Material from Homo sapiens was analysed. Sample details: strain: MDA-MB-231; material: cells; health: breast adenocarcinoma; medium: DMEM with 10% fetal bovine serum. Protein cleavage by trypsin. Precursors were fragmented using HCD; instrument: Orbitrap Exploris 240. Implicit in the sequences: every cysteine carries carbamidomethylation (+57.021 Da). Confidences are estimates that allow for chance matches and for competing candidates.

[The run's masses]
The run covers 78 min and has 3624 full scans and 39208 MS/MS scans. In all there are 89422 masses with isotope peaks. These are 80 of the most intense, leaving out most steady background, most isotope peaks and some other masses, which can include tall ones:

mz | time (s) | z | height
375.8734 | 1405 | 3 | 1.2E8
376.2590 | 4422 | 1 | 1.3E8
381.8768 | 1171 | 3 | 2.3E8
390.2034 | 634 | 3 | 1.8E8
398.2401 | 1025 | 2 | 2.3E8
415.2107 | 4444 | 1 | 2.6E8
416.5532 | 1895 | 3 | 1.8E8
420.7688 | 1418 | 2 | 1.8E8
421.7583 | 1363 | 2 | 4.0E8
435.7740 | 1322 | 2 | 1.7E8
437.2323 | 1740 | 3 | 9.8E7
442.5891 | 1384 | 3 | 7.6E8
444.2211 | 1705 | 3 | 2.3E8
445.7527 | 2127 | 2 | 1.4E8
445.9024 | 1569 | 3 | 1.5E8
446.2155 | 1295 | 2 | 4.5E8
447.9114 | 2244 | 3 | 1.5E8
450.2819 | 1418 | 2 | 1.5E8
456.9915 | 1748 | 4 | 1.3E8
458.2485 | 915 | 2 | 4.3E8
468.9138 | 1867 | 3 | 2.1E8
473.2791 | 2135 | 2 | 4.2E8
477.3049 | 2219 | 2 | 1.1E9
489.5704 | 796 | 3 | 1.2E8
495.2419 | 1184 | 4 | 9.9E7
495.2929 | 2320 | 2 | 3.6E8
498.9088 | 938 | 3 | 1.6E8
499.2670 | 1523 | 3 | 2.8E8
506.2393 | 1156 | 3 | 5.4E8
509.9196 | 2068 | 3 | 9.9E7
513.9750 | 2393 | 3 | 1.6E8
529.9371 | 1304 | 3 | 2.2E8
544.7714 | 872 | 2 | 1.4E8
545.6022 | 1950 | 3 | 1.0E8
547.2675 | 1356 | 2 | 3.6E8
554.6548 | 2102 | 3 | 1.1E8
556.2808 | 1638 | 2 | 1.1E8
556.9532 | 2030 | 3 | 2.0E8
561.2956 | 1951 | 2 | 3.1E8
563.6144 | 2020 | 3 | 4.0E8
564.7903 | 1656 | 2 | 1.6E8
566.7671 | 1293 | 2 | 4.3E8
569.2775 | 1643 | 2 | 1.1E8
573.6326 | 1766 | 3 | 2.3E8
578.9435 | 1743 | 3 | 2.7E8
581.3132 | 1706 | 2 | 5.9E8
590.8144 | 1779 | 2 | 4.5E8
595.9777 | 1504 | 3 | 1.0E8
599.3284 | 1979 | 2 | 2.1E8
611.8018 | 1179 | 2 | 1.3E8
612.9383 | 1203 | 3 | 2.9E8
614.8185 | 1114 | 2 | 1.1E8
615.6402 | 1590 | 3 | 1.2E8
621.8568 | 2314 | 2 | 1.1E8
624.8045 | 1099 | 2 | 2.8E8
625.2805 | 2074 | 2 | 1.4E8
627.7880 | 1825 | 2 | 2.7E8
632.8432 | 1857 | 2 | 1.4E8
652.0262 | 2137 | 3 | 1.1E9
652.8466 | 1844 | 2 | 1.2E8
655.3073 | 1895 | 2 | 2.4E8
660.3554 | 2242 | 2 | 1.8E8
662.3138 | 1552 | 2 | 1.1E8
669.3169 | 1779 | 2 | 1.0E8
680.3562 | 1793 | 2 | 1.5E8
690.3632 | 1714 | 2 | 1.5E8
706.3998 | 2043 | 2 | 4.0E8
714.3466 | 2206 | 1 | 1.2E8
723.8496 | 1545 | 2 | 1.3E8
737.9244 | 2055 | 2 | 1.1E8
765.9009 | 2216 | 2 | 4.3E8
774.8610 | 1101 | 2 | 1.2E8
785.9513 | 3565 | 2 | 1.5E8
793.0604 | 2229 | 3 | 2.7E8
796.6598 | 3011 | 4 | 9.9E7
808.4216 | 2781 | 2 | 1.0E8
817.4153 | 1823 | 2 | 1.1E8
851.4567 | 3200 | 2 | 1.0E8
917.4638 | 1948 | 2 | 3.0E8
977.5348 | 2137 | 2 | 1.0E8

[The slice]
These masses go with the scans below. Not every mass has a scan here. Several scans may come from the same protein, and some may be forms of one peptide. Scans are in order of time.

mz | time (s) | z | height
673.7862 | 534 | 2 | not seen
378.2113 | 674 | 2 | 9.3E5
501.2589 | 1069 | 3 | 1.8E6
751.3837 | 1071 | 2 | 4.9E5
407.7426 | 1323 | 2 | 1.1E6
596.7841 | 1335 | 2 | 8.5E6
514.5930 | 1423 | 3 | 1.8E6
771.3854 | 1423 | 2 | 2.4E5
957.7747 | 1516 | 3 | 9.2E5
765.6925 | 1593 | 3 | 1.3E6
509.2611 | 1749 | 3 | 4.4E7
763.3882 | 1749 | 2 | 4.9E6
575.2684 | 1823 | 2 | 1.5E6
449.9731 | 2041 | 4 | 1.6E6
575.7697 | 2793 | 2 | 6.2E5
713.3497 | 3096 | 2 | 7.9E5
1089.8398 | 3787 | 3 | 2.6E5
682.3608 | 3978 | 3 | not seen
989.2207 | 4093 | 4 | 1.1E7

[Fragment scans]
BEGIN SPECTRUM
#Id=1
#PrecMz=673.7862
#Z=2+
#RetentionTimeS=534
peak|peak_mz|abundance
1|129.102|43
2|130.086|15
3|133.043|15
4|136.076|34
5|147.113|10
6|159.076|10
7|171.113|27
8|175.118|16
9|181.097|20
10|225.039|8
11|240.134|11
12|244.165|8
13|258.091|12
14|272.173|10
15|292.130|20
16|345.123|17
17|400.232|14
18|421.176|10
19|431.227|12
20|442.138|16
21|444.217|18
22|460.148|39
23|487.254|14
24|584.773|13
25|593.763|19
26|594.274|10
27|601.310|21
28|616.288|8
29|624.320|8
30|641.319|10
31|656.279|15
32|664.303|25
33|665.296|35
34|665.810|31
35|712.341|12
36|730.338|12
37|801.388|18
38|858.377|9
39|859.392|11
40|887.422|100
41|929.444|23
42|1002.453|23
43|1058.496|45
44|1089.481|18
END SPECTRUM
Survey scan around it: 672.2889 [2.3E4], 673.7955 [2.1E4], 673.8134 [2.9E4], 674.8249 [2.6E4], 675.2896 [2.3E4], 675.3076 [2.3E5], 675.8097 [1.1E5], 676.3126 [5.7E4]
Peak identities: 175.118 is y1 +R, 272.173 is y2 +P, 400.232 is y3 +Q, 487.254 is y4 +S, 887.422 is y8, 444.217 is y8^2, 1002.453 is y9 +D, 1089.481 is y10 +S, 593.763 is y11^2 +P, 258.091 is b2 +CP, 345.123 is b3 +S, 460.148 is b4 +D, 584.773 is y11-H2O^2, 442.138 is b4-H2O, 133.043 is a1
Putative peptide: CPSDPDSTSQPR
Assignment confidence: firm
From: Dynamin-binding protein (DNMBP, Q6XZF7)

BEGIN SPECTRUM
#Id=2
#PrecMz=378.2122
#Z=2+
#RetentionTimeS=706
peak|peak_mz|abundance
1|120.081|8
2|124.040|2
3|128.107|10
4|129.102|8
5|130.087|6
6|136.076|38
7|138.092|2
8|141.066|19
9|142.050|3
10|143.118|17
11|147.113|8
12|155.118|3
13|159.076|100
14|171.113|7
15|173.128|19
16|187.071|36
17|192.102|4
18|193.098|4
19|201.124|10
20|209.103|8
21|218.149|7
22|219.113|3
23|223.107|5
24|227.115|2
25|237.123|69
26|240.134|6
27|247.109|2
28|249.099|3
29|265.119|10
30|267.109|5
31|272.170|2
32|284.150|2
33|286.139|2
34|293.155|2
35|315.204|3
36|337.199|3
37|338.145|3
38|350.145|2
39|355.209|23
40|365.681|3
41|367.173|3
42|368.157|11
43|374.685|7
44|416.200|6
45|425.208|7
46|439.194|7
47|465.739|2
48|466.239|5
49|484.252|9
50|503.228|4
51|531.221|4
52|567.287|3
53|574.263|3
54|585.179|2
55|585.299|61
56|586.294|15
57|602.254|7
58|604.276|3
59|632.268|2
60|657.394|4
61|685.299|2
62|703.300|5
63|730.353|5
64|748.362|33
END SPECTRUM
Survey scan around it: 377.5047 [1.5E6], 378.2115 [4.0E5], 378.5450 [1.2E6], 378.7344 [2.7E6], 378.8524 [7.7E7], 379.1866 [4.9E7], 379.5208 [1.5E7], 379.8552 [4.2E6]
Peak identities: 272.170 is y2 +PR, 585.299 is y6, 293.155 is y6^2, 171.113 is b2 +GL, 484.252 is b6, 192.102 is y4-NH3^2, 466.239 is b6-H2O, 143.118 is a2
Putative peptide: GLQGAGPR
Assignment confidence: tentative
From: Neuronal pentraxin receptor (NPTXR, O95502), if the peptide is right

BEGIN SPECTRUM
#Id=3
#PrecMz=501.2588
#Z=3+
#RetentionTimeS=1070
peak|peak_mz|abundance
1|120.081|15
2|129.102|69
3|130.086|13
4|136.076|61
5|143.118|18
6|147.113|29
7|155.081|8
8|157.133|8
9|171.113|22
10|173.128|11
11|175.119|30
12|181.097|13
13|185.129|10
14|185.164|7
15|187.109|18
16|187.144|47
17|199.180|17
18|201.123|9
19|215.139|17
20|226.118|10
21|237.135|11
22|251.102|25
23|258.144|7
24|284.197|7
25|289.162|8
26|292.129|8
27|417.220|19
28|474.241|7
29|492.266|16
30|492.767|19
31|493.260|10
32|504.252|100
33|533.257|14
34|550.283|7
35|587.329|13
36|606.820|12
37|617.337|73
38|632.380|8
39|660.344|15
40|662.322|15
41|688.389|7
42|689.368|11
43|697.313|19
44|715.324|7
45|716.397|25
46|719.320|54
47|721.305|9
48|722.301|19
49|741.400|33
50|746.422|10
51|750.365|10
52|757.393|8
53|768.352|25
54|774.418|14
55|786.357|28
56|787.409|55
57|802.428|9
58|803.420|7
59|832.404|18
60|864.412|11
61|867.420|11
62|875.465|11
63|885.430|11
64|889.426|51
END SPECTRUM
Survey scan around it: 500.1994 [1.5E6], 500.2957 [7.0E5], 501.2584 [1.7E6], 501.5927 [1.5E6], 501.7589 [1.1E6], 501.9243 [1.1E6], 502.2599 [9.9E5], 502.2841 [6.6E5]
Peak identities: 175.119 is y1 +R, 289.162 is y2 +N, 417.220 is y3 +Q, 504.252 is y4 +S, 617.337 is y5 +L, 716.397 is y6 +V, 715.324 is b6, 786.357 is b7 +A, 885.430 is b8 +V, 697.313 is b6-H2O, 768.352 is b7-H2O, 867.420 is b8-H2O
Putative peptide: EDQDKVAVLSQNR
Assignment confidence: firm
From: Acetyl-CoA acetyltransferase, cytosolic (ACAT2, Q9BWD1)
Probably co-isolated: LGLGEGAEEK/2 at m/z 501.76, with 147.113 is y1, 171.113 is b2, 284.197 is b3, 533.257 is y5, 719.320 is y7, 832.404 is y8, 889.426 is y9

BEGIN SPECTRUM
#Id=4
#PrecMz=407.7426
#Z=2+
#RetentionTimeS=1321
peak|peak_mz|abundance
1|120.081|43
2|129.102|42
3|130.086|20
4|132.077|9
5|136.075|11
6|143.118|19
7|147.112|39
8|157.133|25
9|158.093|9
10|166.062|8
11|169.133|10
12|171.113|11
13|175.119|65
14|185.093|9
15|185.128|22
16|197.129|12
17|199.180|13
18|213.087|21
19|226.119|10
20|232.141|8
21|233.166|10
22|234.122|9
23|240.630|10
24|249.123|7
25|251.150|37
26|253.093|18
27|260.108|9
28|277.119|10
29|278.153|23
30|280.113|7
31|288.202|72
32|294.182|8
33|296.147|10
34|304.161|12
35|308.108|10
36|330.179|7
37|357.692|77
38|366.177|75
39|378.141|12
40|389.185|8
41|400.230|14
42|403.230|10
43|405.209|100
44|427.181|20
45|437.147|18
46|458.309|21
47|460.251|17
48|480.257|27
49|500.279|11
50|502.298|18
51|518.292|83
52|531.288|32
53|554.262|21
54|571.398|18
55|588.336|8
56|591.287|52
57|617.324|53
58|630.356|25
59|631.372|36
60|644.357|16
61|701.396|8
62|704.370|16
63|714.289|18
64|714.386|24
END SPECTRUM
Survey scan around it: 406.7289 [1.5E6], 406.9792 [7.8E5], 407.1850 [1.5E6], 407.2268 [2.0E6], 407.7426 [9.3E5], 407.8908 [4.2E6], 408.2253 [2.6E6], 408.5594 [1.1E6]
Peak identities: 175.119 is y1 +R, 288.202 is y2 +L, 502.298 is y4 +DV, 630.356 is y5 +Q, 701.396 is y6 +A, 185.128 is b2 +IA, 158.093 is y1-NH3, 157.133 is a2
Putative peptide: IAQDVLR
Assignment confidence: fair
Runners-up: LANIVER (speculative)
More than one peptide fits the precursor and some of the fragments.
From: DNA damage-inducible transcript 4-like protein (DDIT4L, Q96D03), if the peptide is right
Probably co-isolated: IHDPQLLTER/3 at m/z 407.89, with 251.150 is b2, 304.161 is y2, 366.177 is b3, 405.209 is y3, 518.292 is y4, 591.287 is b5, 631.372 is y5, 704.370 is b6

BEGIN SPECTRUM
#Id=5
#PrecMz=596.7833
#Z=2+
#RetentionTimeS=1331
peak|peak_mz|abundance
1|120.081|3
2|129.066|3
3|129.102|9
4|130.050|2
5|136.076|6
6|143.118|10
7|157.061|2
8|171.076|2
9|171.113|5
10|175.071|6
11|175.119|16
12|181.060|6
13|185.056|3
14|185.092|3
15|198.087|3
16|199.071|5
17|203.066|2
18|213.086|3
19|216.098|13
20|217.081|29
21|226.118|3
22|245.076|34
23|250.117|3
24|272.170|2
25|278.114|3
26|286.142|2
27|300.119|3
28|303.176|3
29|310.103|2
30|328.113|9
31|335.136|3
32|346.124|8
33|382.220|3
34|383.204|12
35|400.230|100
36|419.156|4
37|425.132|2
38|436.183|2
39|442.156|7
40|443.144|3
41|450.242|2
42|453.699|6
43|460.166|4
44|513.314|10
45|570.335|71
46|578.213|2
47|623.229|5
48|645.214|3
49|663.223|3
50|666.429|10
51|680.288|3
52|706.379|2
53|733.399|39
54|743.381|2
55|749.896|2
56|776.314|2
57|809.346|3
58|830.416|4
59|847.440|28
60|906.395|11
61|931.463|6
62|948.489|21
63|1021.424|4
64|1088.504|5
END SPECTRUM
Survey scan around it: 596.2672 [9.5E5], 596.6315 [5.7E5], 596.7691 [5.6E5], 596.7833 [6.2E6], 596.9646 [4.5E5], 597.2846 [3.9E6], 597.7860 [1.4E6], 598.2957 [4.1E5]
Peak identities: 175.119 is y1 +R, 303.176 is y2 +Q, 400.230 is y3 +P, 513.314 is y4 +I, 570.335 is y5 +G, 733.399 is y6 +Y, 847.440 is y7 +N, 948.489 is y8 +T, 245.076 is b2 +DE, 346.124 is b3 +T, 460.166 is b4 +N, 623.229 is b5 +Y, 382.220 is y3-H2O, 383.204 is y3-NH3, 830.416 is y7-NH3, 931.463 is y8-NH3, 328.113 is b3-H2O, 442.156 is b4-H2O, 443.144 is b4-NH3, 663.223 is b6-NH3, 776.314 is b7-NH3, 217.081 is a2, 198.087 is int TN-H2O, 216.098 is int TN, 226.118 is int PQ, 250.117 is int NY-CO, 278.114 is int NY, 335.136 is int NYG, 436.183 is int TNYG, 136.076 is immonium Y
Putative peptide: DETNYGIPQR
Assignment confidence: firm
From: Small ribosomal subunit protein RACK1 (RACK1, P63244)
Probably co-isolated: AVDPEDDFQR/2 at m/z 596.27, with 171.113 is b2, 450.242 is y3, 809.346 is y6, 906.395 is y7, 1021.424 is y8

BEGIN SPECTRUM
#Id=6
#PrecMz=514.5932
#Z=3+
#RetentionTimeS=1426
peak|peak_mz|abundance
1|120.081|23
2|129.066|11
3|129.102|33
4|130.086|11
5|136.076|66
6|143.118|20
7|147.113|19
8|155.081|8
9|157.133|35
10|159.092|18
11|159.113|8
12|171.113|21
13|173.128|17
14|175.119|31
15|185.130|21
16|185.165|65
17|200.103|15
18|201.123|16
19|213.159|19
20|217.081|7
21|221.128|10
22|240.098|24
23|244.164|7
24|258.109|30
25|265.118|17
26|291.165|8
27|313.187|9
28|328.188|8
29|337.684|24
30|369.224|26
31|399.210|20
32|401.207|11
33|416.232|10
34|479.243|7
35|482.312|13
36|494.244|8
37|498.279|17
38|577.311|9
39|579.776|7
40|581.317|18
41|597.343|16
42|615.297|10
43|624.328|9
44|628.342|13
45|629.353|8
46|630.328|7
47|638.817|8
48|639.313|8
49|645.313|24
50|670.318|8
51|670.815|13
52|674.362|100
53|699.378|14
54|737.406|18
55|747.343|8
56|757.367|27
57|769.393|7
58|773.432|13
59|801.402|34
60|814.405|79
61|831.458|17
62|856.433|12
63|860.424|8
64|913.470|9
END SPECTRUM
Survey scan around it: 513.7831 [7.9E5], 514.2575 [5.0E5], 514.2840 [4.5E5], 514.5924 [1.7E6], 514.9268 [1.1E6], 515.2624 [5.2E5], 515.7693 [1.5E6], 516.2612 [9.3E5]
Peak identities: 175.119 is y1 +R, 399.210 is y3 +SH, 498.279 is y4 +V, 645.313 is y5 +M[Oxidation], 801.402 is y7 +GV, 401.207 is y7^2, 494.244 is y8^2 +W, 579.776 is y10^2 +NG, 615.297 is y11^2 +A, 185.130 is b2 +LA, 313.187 is b3 +Q, 581.317 is y5-CH4SO, 737.406 is y7-CH4SO, 670.318 is y12-H2O^2, 670.815 is y12-NH3^2, 157.133 is a2, 159.092 is immonium W
Putative peptide: LAQANGWGVM[Oxidation]VSHR
Assignment confidence: firm
From: Alpha-enolase (ENO1, P06733)

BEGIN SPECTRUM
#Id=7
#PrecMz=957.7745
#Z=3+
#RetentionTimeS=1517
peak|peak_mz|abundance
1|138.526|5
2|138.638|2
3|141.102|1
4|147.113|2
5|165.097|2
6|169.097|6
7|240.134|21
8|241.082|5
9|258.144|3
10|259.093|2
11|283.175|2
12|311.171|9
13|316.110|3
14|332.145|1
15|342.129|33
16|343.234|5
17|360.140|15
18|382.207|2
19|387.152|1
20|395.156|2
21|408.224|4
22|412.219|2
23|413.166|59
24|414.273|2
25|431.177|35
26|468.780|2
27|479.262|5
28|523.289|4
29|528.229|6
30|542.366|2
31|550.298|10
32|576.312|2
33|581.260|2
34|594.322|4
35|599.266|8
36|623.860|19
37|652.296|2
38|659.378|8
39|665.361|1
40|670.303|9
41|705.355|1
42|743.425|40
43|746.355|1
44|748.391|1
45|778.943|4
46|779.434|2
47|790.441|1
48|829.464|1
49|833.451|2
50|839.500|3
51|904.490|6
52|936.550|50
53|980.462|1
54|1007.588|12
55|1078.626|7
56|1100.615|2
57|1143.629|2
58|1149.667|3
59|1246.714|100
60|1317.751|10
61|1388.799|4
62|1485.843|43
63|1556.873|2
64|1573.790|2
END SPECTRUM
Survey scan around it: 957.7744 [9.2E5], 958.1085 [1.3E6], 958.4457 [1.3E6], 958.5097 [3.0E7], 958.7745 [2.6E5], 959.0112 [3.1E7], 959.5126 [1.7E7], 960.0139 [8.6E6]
Peak identities: 147.113 is y1 +K, 259.093 is b2 +EE, 258.144 is b4^2 +KK, 241.082 is b2-H2O
Putative peptide: EEKKAAAPAPEEEMDECEQALAAEPK
Assignment confidence: tentative
From: Elongation factor 1-gamma (EEF1G, P26641), if the peptide is right

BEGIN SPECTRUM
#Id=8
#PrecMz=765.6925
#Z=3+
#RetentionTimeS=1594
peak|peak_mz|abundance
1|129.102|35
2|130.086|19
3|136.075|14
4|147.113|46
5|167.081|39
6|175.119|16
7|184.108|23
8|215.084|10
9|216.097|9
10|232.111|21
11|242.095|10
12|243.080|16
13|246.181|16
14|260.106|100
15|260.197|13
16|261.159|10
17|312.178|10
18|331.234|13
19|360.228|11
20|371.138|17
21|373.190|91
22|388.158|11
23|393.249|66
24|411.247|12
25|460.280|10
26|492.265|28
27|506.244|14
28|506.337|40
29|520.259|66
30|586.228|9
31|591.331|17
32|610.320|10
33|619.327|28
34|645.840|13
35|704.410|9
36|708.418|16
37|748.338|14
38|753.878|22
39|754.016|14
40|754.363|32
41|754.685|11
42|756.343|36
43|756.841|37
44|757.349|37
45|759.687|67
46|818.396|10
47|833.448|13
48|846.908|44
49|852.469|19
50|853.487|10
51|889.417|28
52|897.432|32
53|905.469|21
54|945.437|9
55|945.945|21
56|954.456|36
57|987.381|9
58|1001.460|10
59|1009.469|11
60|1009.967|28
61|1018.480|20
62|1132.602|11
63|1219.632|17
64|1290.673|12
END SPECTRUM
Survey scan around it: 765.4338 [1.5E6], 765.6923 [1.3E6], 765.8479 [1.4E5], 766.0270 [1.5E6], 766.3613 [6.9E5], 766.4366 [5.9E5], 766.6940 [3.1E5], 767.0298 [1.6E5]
Peak identities: 147.113 is y1 +K, 260.197 is y2 +L, 331.234 is y3 +A, 460.280 is y4 +E, 833.448 is y7 +EMI, 1132.602 is y10 +GNK, 1219.632 is y11 +S, 610.320 is y11^2, 1290.673 is y12 +A, 645.840 is y12^2, 753.878 is y14^2 +SE, 818.396 is y15^2 +E, 846.908 is y16^2 +G, 897.432 is y17^2 +T, 954.456 is y18^2 +N, 1018.480 is y19^2 +Q, 260.106 is b2 +QM, 129.102 is y1-H2O, 130.086 is y1-NH3, 945.945 is y18-NH3^2, 1009.469 is y19-H2O^2, 1009.967 is y19-NH3^2, 242.095 is b2-H2O, 243.080 is b2-NH3, 371.138 is b3-NH3, 586.228 is b5-NH3, 987.381 is b9-H2O, 232.111 is a2, 759.687 is prec-H2O^3, 216.097 is int NT
Putative peptide: QMQNTGESEASGNKEMIEALK
Assignment confidence: firm
From: Interferon-induced protein with tetratricopeptide repeats 3 (IFIT3, O14879)

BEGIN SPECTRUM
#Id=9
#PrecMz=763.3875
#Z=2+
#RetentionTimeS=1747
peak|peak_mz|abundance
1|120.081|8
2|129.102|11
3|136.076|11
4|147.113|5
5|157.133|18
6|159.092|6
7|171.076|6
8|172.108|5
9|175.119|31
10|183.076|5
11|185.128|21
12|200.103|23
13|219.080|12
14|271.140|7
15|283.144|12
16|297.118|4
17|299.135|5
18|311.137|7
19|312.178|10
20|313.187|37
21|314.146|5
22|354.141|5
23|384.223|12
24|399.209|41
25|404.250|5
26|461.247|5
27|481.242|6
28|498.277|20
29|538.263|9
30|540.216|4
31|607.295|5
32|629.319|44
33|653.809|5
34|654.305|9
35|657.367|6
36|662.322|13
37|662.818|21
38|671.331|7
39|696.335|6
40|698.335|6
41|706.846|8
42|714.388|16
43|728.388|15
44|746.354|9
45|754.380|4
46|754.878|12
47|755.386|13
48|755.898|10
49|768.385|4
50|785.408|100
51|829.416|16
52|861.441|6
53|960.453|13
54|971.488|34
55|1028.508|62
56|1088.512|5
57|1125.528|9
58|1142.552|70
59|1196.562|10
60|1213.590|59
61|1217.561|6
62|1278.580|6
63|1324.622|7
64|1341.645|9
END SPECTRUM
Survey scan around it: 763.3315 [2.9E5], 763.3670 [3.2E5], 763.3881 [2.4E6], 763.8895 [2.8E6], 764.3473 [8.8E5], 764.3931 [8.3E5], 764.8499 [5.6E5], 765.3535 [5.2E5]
Relative to scan 6, the neutral mass is about 16.00 Da lighter. Shared peaks include scan 6's b2, b3, y1, y3 and y4. Shifted by that mass, divided by the ion's charge: scan 6's y5 to 629.319, y7 to 785.408, y11^2 to 607.295.
Peak identities: 175.119 is y1 +R, 312.178 is y2 +H, 399.209 is y3 +S, 498.277 is y4 +V, 629.319 is y5 +M, 728.388 is y6 +V, 785.408 is y7 +G, 971.488 is y8 +W, 1142.552 is y10 +NG, 1213.590 is y11 +A, 607.295 is y11^2, 1341.645 is y12 +Q, 671.331 is y12^2, 706.846 is y13^2 +A, 185.128 is b2 +LA, 313.187 is b3 +Q, 384.223 is b4 +A, 768.385 is y7-NH3, 1125.528 is y10-NH3, 1196.562 is y11-NH3, 1324.622 is y12-NH3, 662.322 is y12-H2O^2, 662.818 is y12-NH3^2, 698.335 is y13-NH3^2, 481.242 is b5-NH3, 538.263 is b6-NH3, 157.133 is a2, 754.380 is prec-H2O^2, 754.878 is prec-NH3^2, 172.108 is int AQ-CO, 200.103 is int AQ, 271.140 is int AQA, 314.146 is int QAN, 159.092 is immonium W, 755.386 is prec-NH3^2 13C
Putative peptide: LAQANGWGVMVSHR
Assignment confidence: firm
From: Alpha-enolase (ENO1, P06733)

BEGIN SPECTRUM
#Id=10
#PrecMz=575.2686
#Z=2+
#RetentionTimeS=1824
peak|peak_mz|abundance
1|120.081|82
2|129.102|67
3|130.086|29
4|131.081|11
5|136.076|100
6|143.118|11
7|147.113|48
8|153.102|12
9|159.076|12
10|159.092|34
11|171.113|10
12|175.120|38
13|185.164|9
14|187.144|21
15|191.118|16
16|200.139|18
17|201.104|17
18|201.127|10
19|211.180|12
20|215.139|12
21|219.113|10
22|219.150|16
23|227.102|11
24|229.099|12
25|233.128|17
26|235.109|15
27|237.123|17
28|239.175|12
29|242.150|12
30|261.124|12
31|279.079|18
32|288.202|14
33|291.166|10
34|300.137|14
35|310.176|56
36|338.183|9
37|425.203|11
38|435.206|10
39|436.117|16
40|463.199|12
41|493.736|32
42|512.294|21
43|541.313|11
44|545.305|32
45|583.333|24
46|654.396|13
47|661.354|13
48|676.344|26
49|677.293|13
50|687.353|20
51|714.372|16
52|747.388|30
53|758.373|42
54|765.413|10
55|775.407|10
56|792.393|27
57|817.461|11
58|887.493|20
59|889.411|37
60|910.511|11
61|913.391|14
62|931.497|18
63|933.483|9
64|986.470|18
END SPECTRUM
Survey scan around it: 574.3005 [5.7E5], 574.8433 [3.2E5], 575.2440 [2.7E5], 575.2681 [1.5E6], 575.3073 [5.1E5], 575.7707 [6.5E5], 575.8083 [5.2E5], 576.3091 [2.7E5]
Peak identities: 147.113 is y1 +K, 310.176 is y2 +Y, 425.203 is y3 +D, 758.373 is y6 +AYV, 889.411 is y7 +M, 986.470 is y8 +P, 493.736 is y8^2, 261.124 is b2 +YP, 463.199 is b4 +MA, 129.102 is y1-H2O, 130.086 is y1-NH3, 233.128 is a2, 435.206 is a4, 300.137 is int PMA, 677.293 is int PMAYVD, 136.076 is immonium Y
Putative peptide: YPMAYVDYK
Assignment confidence: firm
From: Mitochondrial import receptor subunit TOM34 (TOMM34, Q15785)

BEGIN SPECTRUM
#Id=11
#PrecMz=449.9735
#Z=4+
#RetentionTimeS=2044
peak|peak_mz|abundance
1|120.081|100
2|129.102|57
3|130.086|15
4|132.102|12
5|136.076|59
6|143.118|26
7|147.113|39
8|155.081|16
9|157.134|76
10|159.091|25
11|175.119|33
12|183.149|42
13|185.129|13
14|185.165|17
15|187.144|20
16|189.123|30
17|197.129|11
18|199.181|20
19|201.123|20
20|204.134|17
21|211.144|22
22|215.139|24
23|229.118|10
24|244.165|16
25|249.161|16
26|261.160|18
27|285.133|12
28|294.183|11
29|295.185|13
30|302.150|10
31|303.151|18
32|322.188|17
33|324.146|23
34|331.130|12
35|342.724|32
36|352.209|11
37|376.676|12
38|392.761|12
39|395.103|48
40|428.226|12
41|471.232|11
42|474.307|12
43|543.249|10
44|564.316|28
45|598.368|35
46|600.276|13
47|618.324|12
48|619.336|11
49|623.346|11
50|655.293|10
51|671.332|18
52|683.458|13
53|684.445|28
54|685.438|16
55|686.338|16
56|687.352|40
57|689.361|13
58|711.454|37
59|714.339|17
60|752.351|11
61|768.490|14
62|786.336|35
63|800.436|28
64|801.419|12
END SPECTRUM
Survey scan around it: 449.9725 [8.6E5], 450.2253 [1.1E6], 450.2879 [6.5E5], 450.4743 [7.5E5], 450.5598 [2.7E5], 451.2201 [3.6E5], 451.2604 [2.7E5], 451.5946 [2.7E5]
Peak identities: 147.113 is y1 +K, 204.134 is y2 +G, 428.226 is y4 +HS, 543.249 is y5 +D, 786.336 is y7 +DQ, 185.129 is b2 +AI, 129.102 is y1-H2O, 130.086 is y1-NH3, 157.134 is a2, 120.081 is immonium F, 159.091 is immonium W
Putative peptide: AIWHAFTALDQDHSGK
Assignment confidence: good
From: Switch-associated protein 70 (SWAP70, Q9UH65)

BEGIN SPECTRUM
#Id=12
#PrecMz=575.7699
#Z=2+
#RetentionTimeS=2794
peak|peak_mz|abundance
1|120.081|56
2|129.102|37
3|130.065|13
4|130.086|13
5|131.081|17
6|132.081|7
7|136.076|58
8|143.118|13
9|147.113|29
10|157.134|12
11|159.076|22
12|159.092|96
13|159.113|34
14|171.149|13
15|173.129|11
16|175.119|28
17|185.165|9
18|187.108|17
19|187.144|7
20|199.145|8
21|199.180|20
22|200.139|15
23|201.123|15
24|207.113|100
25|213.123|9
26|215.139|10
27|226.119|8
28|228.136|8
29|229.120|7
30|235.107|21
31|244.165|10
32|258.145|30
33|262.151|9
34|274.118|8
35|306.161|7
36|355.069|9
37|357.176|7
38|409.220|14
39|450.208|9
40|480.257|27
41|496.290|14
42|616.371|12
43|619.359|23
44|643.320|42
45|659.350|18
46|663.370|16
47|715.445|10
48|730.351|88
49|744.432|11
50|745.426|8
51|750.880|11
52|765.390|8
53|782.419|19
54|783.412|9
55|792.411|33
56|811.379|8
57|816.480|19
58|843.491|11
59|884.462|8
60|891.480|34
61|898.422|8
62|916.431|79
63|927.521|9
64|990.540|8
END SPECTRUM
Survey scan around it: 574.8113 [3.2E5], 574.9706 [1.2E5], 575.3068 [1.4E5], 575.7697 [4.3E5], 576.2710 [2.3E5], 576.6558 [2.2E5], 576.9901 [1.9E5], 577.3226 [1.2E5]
Peak identities: 175.119 is y1 +R, 262.151 is y2 +S, 409.220 is y3 +F, 480.257 is y4 +A, 643.320 is y5 +Y, 730.351 is y6 +S, 916.431 is y7 +W, 235.107 is b2 +SF, 898.422 is y7-H2O, 450.208 is y7-NH3^2, 207.113 is a2, 274.118 is int WS, 120.081 is immonium F, 136.076 is immonium Y, 159.092 is immonium W
Putative peptide: SFWSYAFSR
Assignment confidence: firm
From: Equilibrative nucleobase transporter 1 (SLC43A3, Q8NBI5)

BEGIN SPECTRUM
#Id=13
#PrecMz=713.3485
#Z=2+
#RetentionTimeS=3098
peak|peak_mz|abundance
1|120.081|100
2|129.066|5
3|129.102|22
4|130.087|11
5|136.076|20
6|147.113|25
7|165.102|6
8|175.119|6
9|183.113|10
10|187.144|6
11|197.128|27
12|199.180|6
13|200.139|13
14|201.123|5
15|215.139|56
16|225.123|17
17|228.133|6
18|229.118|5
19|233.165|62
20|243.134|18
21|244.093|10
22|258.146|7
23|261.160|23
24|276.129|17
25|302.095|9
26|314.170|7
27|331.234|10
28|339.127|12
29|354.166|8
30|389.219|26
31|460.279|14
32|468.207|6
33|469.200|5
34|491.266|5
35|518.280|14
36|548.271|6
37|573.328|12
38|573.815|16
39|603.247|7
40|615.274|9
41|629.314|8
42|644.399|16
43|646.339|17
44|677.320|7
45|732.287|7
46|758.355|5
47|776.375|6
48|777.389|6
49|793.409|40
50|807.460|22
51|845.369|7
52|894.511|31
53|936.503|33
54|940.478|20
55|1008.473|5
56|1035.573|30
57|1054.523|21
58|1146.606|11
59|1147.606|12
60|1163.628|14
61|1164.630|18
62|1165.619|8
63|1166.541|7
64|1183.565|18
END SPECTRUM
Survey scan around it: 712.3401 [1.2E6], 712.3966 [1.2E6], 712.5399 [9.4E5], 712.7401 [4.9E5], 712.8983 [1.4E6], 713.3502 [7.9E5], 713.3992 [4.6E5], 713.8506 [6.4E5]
Peak identities: 147.113 is y1 +K, 518.280 is y4 +ELE, 646.339 is y5 +Q, 793.409 is y6 +F, 940.478 is y7 +F, 1054.523 is y8 +N, 1183.565 is y9 +E, 243.134 is b2 +EL, 129.102 is y1-H2O, 130.087 is y1-NH3, 258.146 is y2-H2O, 629.314 is y5-NH3, 776.375 is y6-NH3, 1166.541 is y9-NH3, 225.123 is b2-H2O, 354.166 is b3-H2O, 468.207 is b4-H2O, 615.274 is b5-H2O, 215.139 is a2, 244.093 is int EN, 120.081 is immonium F
Putative peptide: ELENFFQELEK
Assignment confidence: firm
From: Calretinin (CALB2, P22676)

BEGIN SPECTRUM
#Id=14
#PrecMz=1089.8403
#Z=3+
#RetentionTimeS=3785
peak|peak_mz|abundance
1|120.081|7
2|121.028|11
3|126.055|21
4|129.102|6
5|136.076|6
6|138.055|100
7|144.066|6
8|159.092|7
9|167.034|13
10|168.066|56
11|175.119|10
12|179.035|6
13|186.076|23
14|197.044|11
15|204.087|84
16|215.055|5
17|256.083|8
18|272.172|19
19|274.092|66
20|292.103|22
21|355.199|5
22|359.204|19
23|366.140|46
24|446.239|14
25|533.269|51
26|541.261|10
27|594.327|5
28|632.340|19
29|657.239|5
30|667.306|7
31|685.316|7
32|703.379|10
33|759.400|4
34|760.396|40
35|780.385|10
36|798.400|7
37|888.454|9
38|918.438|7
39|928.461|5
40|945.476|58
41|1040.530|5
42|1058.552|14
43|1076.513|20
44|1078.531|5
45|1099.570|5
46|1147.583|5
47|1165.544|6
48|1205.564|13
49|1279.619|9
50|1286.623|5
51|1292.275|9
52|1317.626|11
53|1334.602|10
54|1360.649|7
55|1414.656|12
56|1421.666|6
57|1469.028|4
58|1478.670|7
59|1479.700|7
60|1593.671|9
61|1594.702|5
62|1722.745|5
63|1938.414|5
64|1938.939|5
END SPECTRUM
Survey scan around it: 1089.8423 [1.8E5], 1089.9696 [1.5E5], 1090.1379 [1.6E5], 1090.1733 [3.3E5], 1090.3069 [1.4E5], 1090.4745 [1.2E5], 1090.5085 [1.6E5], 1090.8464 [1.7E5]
Peak identities: 175.119 is y1 +R, 272.172 is y2 +P, 359.204 is y3 +S, 446.239 is y4 +S, 533.269 is y5 +S, 632.340 is y6 +V, 703.379 is y7 +A, 760.396 is y8 +G, 888.454 is y9 +Q, 1076.513 is y11 +MG, 1205.564 is y12 +E, 1334.602 is y13 +E, 1478.670 is y15 +GS, 1593.671 is y16 +D, 1722.745 is y17 +E, 541.261 is b6, 685.316 is b8 +GS, 798.400 is b9 +I, 945.476 is b10 +F, 1058.552 is b11 +L, 928.461 is y10-NH3, 667.306 is b8-H2O, 780.385 is b9-H2O, 1040.530 is b11-H2O, 355.199 is int PSGI, 120.081 is immonium F
Putative peptide: DAPSGIGSIFLSASELEDGSEEMGQGAVSSSPR
Assignment confidence: firm
From: Interferon-induced protein with tetratricopeptide repeats 3 (IFIT3, O14879)

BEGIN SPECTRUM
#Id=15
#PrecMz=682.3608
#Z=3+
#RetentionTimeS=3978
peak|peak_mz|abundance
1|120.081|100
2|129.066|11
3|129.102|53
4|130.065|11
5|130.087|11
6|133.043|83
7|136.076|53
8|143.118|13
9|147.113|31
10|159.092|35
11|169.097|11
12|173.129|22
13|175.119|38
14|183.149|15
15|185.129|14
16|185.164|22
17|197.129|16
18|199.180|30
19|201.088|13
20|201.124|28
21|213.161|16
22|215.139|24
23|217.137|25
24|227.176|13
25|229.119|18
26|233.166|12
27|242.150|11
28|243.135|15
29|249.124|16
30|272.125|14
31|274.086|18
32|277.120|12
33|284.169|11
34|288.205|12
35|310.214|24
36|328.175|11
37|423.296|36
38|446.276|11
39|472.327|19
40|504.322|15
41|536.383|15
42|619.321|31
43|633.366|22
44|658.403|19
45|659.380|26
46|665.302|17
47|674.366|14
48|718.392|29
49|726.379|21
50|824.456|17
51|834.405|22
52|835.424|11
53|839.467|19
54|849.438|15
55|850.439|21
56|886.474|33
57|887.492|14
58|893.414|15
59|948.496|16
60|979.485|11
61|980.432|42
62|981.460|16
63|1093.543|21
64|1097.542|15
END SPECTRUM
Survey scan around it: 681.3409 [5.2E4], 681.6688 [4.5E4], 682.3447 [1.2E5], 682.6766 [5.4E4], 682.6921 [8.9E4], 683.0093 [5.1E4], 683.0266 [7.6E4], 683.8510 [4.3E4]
Peak identities: 147.113 is y1 +K, 665.302 is y6, 893.414 is y8 +DL, 980.432 is y9 +S, 242.150 is b2 +LQ, 726.379 is b7, 839.467 is b8 +L, 129.102 is y1-H2O, 130.087 is y1-NH3
Putative peptide: LQN[Deamidated]GLQALLISDLSNMEGK
Assignment confidence: good
From: Nardilysin (NRDC, O43847)

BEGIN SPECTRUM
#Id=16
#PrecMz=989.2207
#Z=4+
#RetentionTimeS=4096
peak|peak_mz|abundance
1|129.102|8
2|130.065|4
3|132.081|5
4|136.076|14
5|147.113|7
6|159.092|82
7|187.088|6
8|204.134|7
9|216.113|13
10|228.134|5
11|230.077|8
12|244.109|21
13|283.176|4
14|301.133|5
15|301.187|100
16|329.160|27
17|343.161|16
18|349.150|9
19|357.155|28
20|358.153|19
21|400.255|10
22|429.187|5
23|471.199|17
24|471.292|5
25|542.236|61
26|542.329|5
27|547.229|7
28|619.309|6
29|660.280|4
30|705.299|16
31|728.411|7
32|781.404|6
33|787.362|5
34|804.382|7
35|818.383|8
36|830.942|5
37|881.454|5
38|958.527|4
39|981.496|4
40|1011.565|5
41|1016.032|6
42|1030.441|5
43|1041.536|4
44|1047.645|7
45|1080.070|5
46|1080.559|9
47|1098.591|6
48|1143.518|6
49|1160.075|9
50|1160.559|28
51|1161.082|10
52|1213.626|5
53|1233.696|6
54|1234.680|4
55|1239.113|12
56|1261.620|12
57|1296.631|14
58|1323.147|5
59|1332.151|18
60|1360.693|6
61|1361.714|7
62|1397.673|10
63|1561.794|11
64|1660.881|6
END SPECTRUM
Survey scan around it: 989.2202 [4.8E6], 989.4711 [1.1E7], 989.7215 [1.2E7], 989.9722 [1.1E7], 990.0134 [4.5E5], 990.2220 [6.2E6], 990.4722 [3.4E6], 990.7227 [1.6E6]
Peak identities: 147.113 is y1 +K, 204.134 is y2 +G, 301.187 is y3 +P, 400.255 is y4 +V, 471.292 is y5 +A, 542.329 is y6 +A, 728.411 is y7 +W, 1011.565 is y10 +PSV, 1098.591 is y11 +S, 1213.626 is y12 +D, 1561.794 is y15 +GYK, 781.404 is y15^2, 1660.881 is y16 +V, 830.942 is y16^2, 958.527 is y19^2 +AAI, 1016.032 is y20^2 +D, 1080.070 is y21^2 +Q, 1160.075 is y22^2 +C, 1239.113 is y24^2 +GT, 1296.631 is y25^2 +D, 1332.151 is y26^2 +A, 1397.673 is y27^2 +M, 357.155 is b3 +[Acetyl]-AGW, 471.199 is b4 +N, 542.236 is b5 +A, 705.299 is b6 +Y, 818.383 is b7 +I, 129.102 is y1-H2O, 283.176 is y3-H2O, 1323.147 is y26-H2O^2, 1030.441 is b9-NH3, 1143.518 is b10-NH3, 329.160 is a3, 216.113 is int GW-CO, 228.134 is int NL, 230.077 is int DN, 244.109 is int GW, 343.161 is int IDN, 349.150 is int NAY, 358.153 is int GWN, 429.187 is int GWNA, 136.076 is immonium Y, 159.092 is immonium W
Putative peptide: [Acetyl]-AGWNAYIDNLMADGTCQDAAIVGYKDSPSVWAAVPGK
Assignment confidence: firm
From: Profilin-1 (PFN1, P07737)

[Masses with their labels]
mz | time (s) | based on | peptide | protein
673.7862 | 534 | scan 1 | CPSDPDSTSQPR | DNMBP
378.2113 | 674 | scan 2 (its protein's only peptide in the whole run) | GLQGAGPR (only a guess) | NPTXR, if the peptide is right (rests on one peptide)
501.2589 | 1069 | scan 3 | EDQDKVAVLSQNR | ACAT2
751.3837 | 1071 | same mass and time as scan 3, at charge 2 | EDQDKVAVLSQNR | ACAT2
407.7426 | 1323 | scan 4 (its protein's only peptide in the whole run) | IAQDVLR (uncertain) | DDIT4L, if the peptide is right (rests on one peptide)
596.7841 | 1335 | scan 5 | DETNYGIPQR | RACK1
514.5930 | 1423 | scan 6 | LAQANGWGVM[Oxidation]VSHR | ENO1
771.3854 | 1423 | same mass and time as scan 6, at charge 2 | LAQANGWGVM[Oxidation]VSHR | ENO1
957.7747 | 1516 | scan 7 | EEKKAAAPAPEEEMDECEQALAAEPK (uncertain) | EEF1G, if the peptide is right
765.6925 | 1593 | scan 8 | QMQNTGESEASGNKEMIEALK | IFIT3
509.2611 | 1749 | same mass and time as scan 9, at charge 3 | LAQANGWGVMVSHR | ENO1
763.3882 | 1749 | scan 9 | LAQANGWGVMVSHR | ENO1
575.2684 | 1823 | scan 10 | YPMAYVDYK | TOMM34
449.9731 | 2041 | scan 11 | AIWHAFTALDQDHSGK | SWAP70
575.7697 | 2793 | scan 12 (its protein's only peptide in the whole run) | SFWSYAFSR | SLC43A3 (rests on one peptide)
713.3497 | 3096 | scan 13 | ELENFFQELEK | CALB2
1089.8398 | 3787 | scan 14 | DAPSGIGSIFLSASELEDGSEEMGQGAVSSSPR | IFIT3
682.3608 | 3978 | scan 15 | LQN[Deamidated]GLQALLISDLSNMEGK | NRDC
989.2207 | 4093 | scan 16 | [Acetyl]-AGWNAYIDNLMADGTCQDAAIVGYKDSPSVWAAVPGK | PFN1

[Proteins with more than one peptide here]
- Scans 8 and 14: 2 peptides of Interferon-induced protein with tetratricopeptide repeats 3 (IFIT3, O14879). These scans cover residues 291-311 and 448-480 of its 490 residues.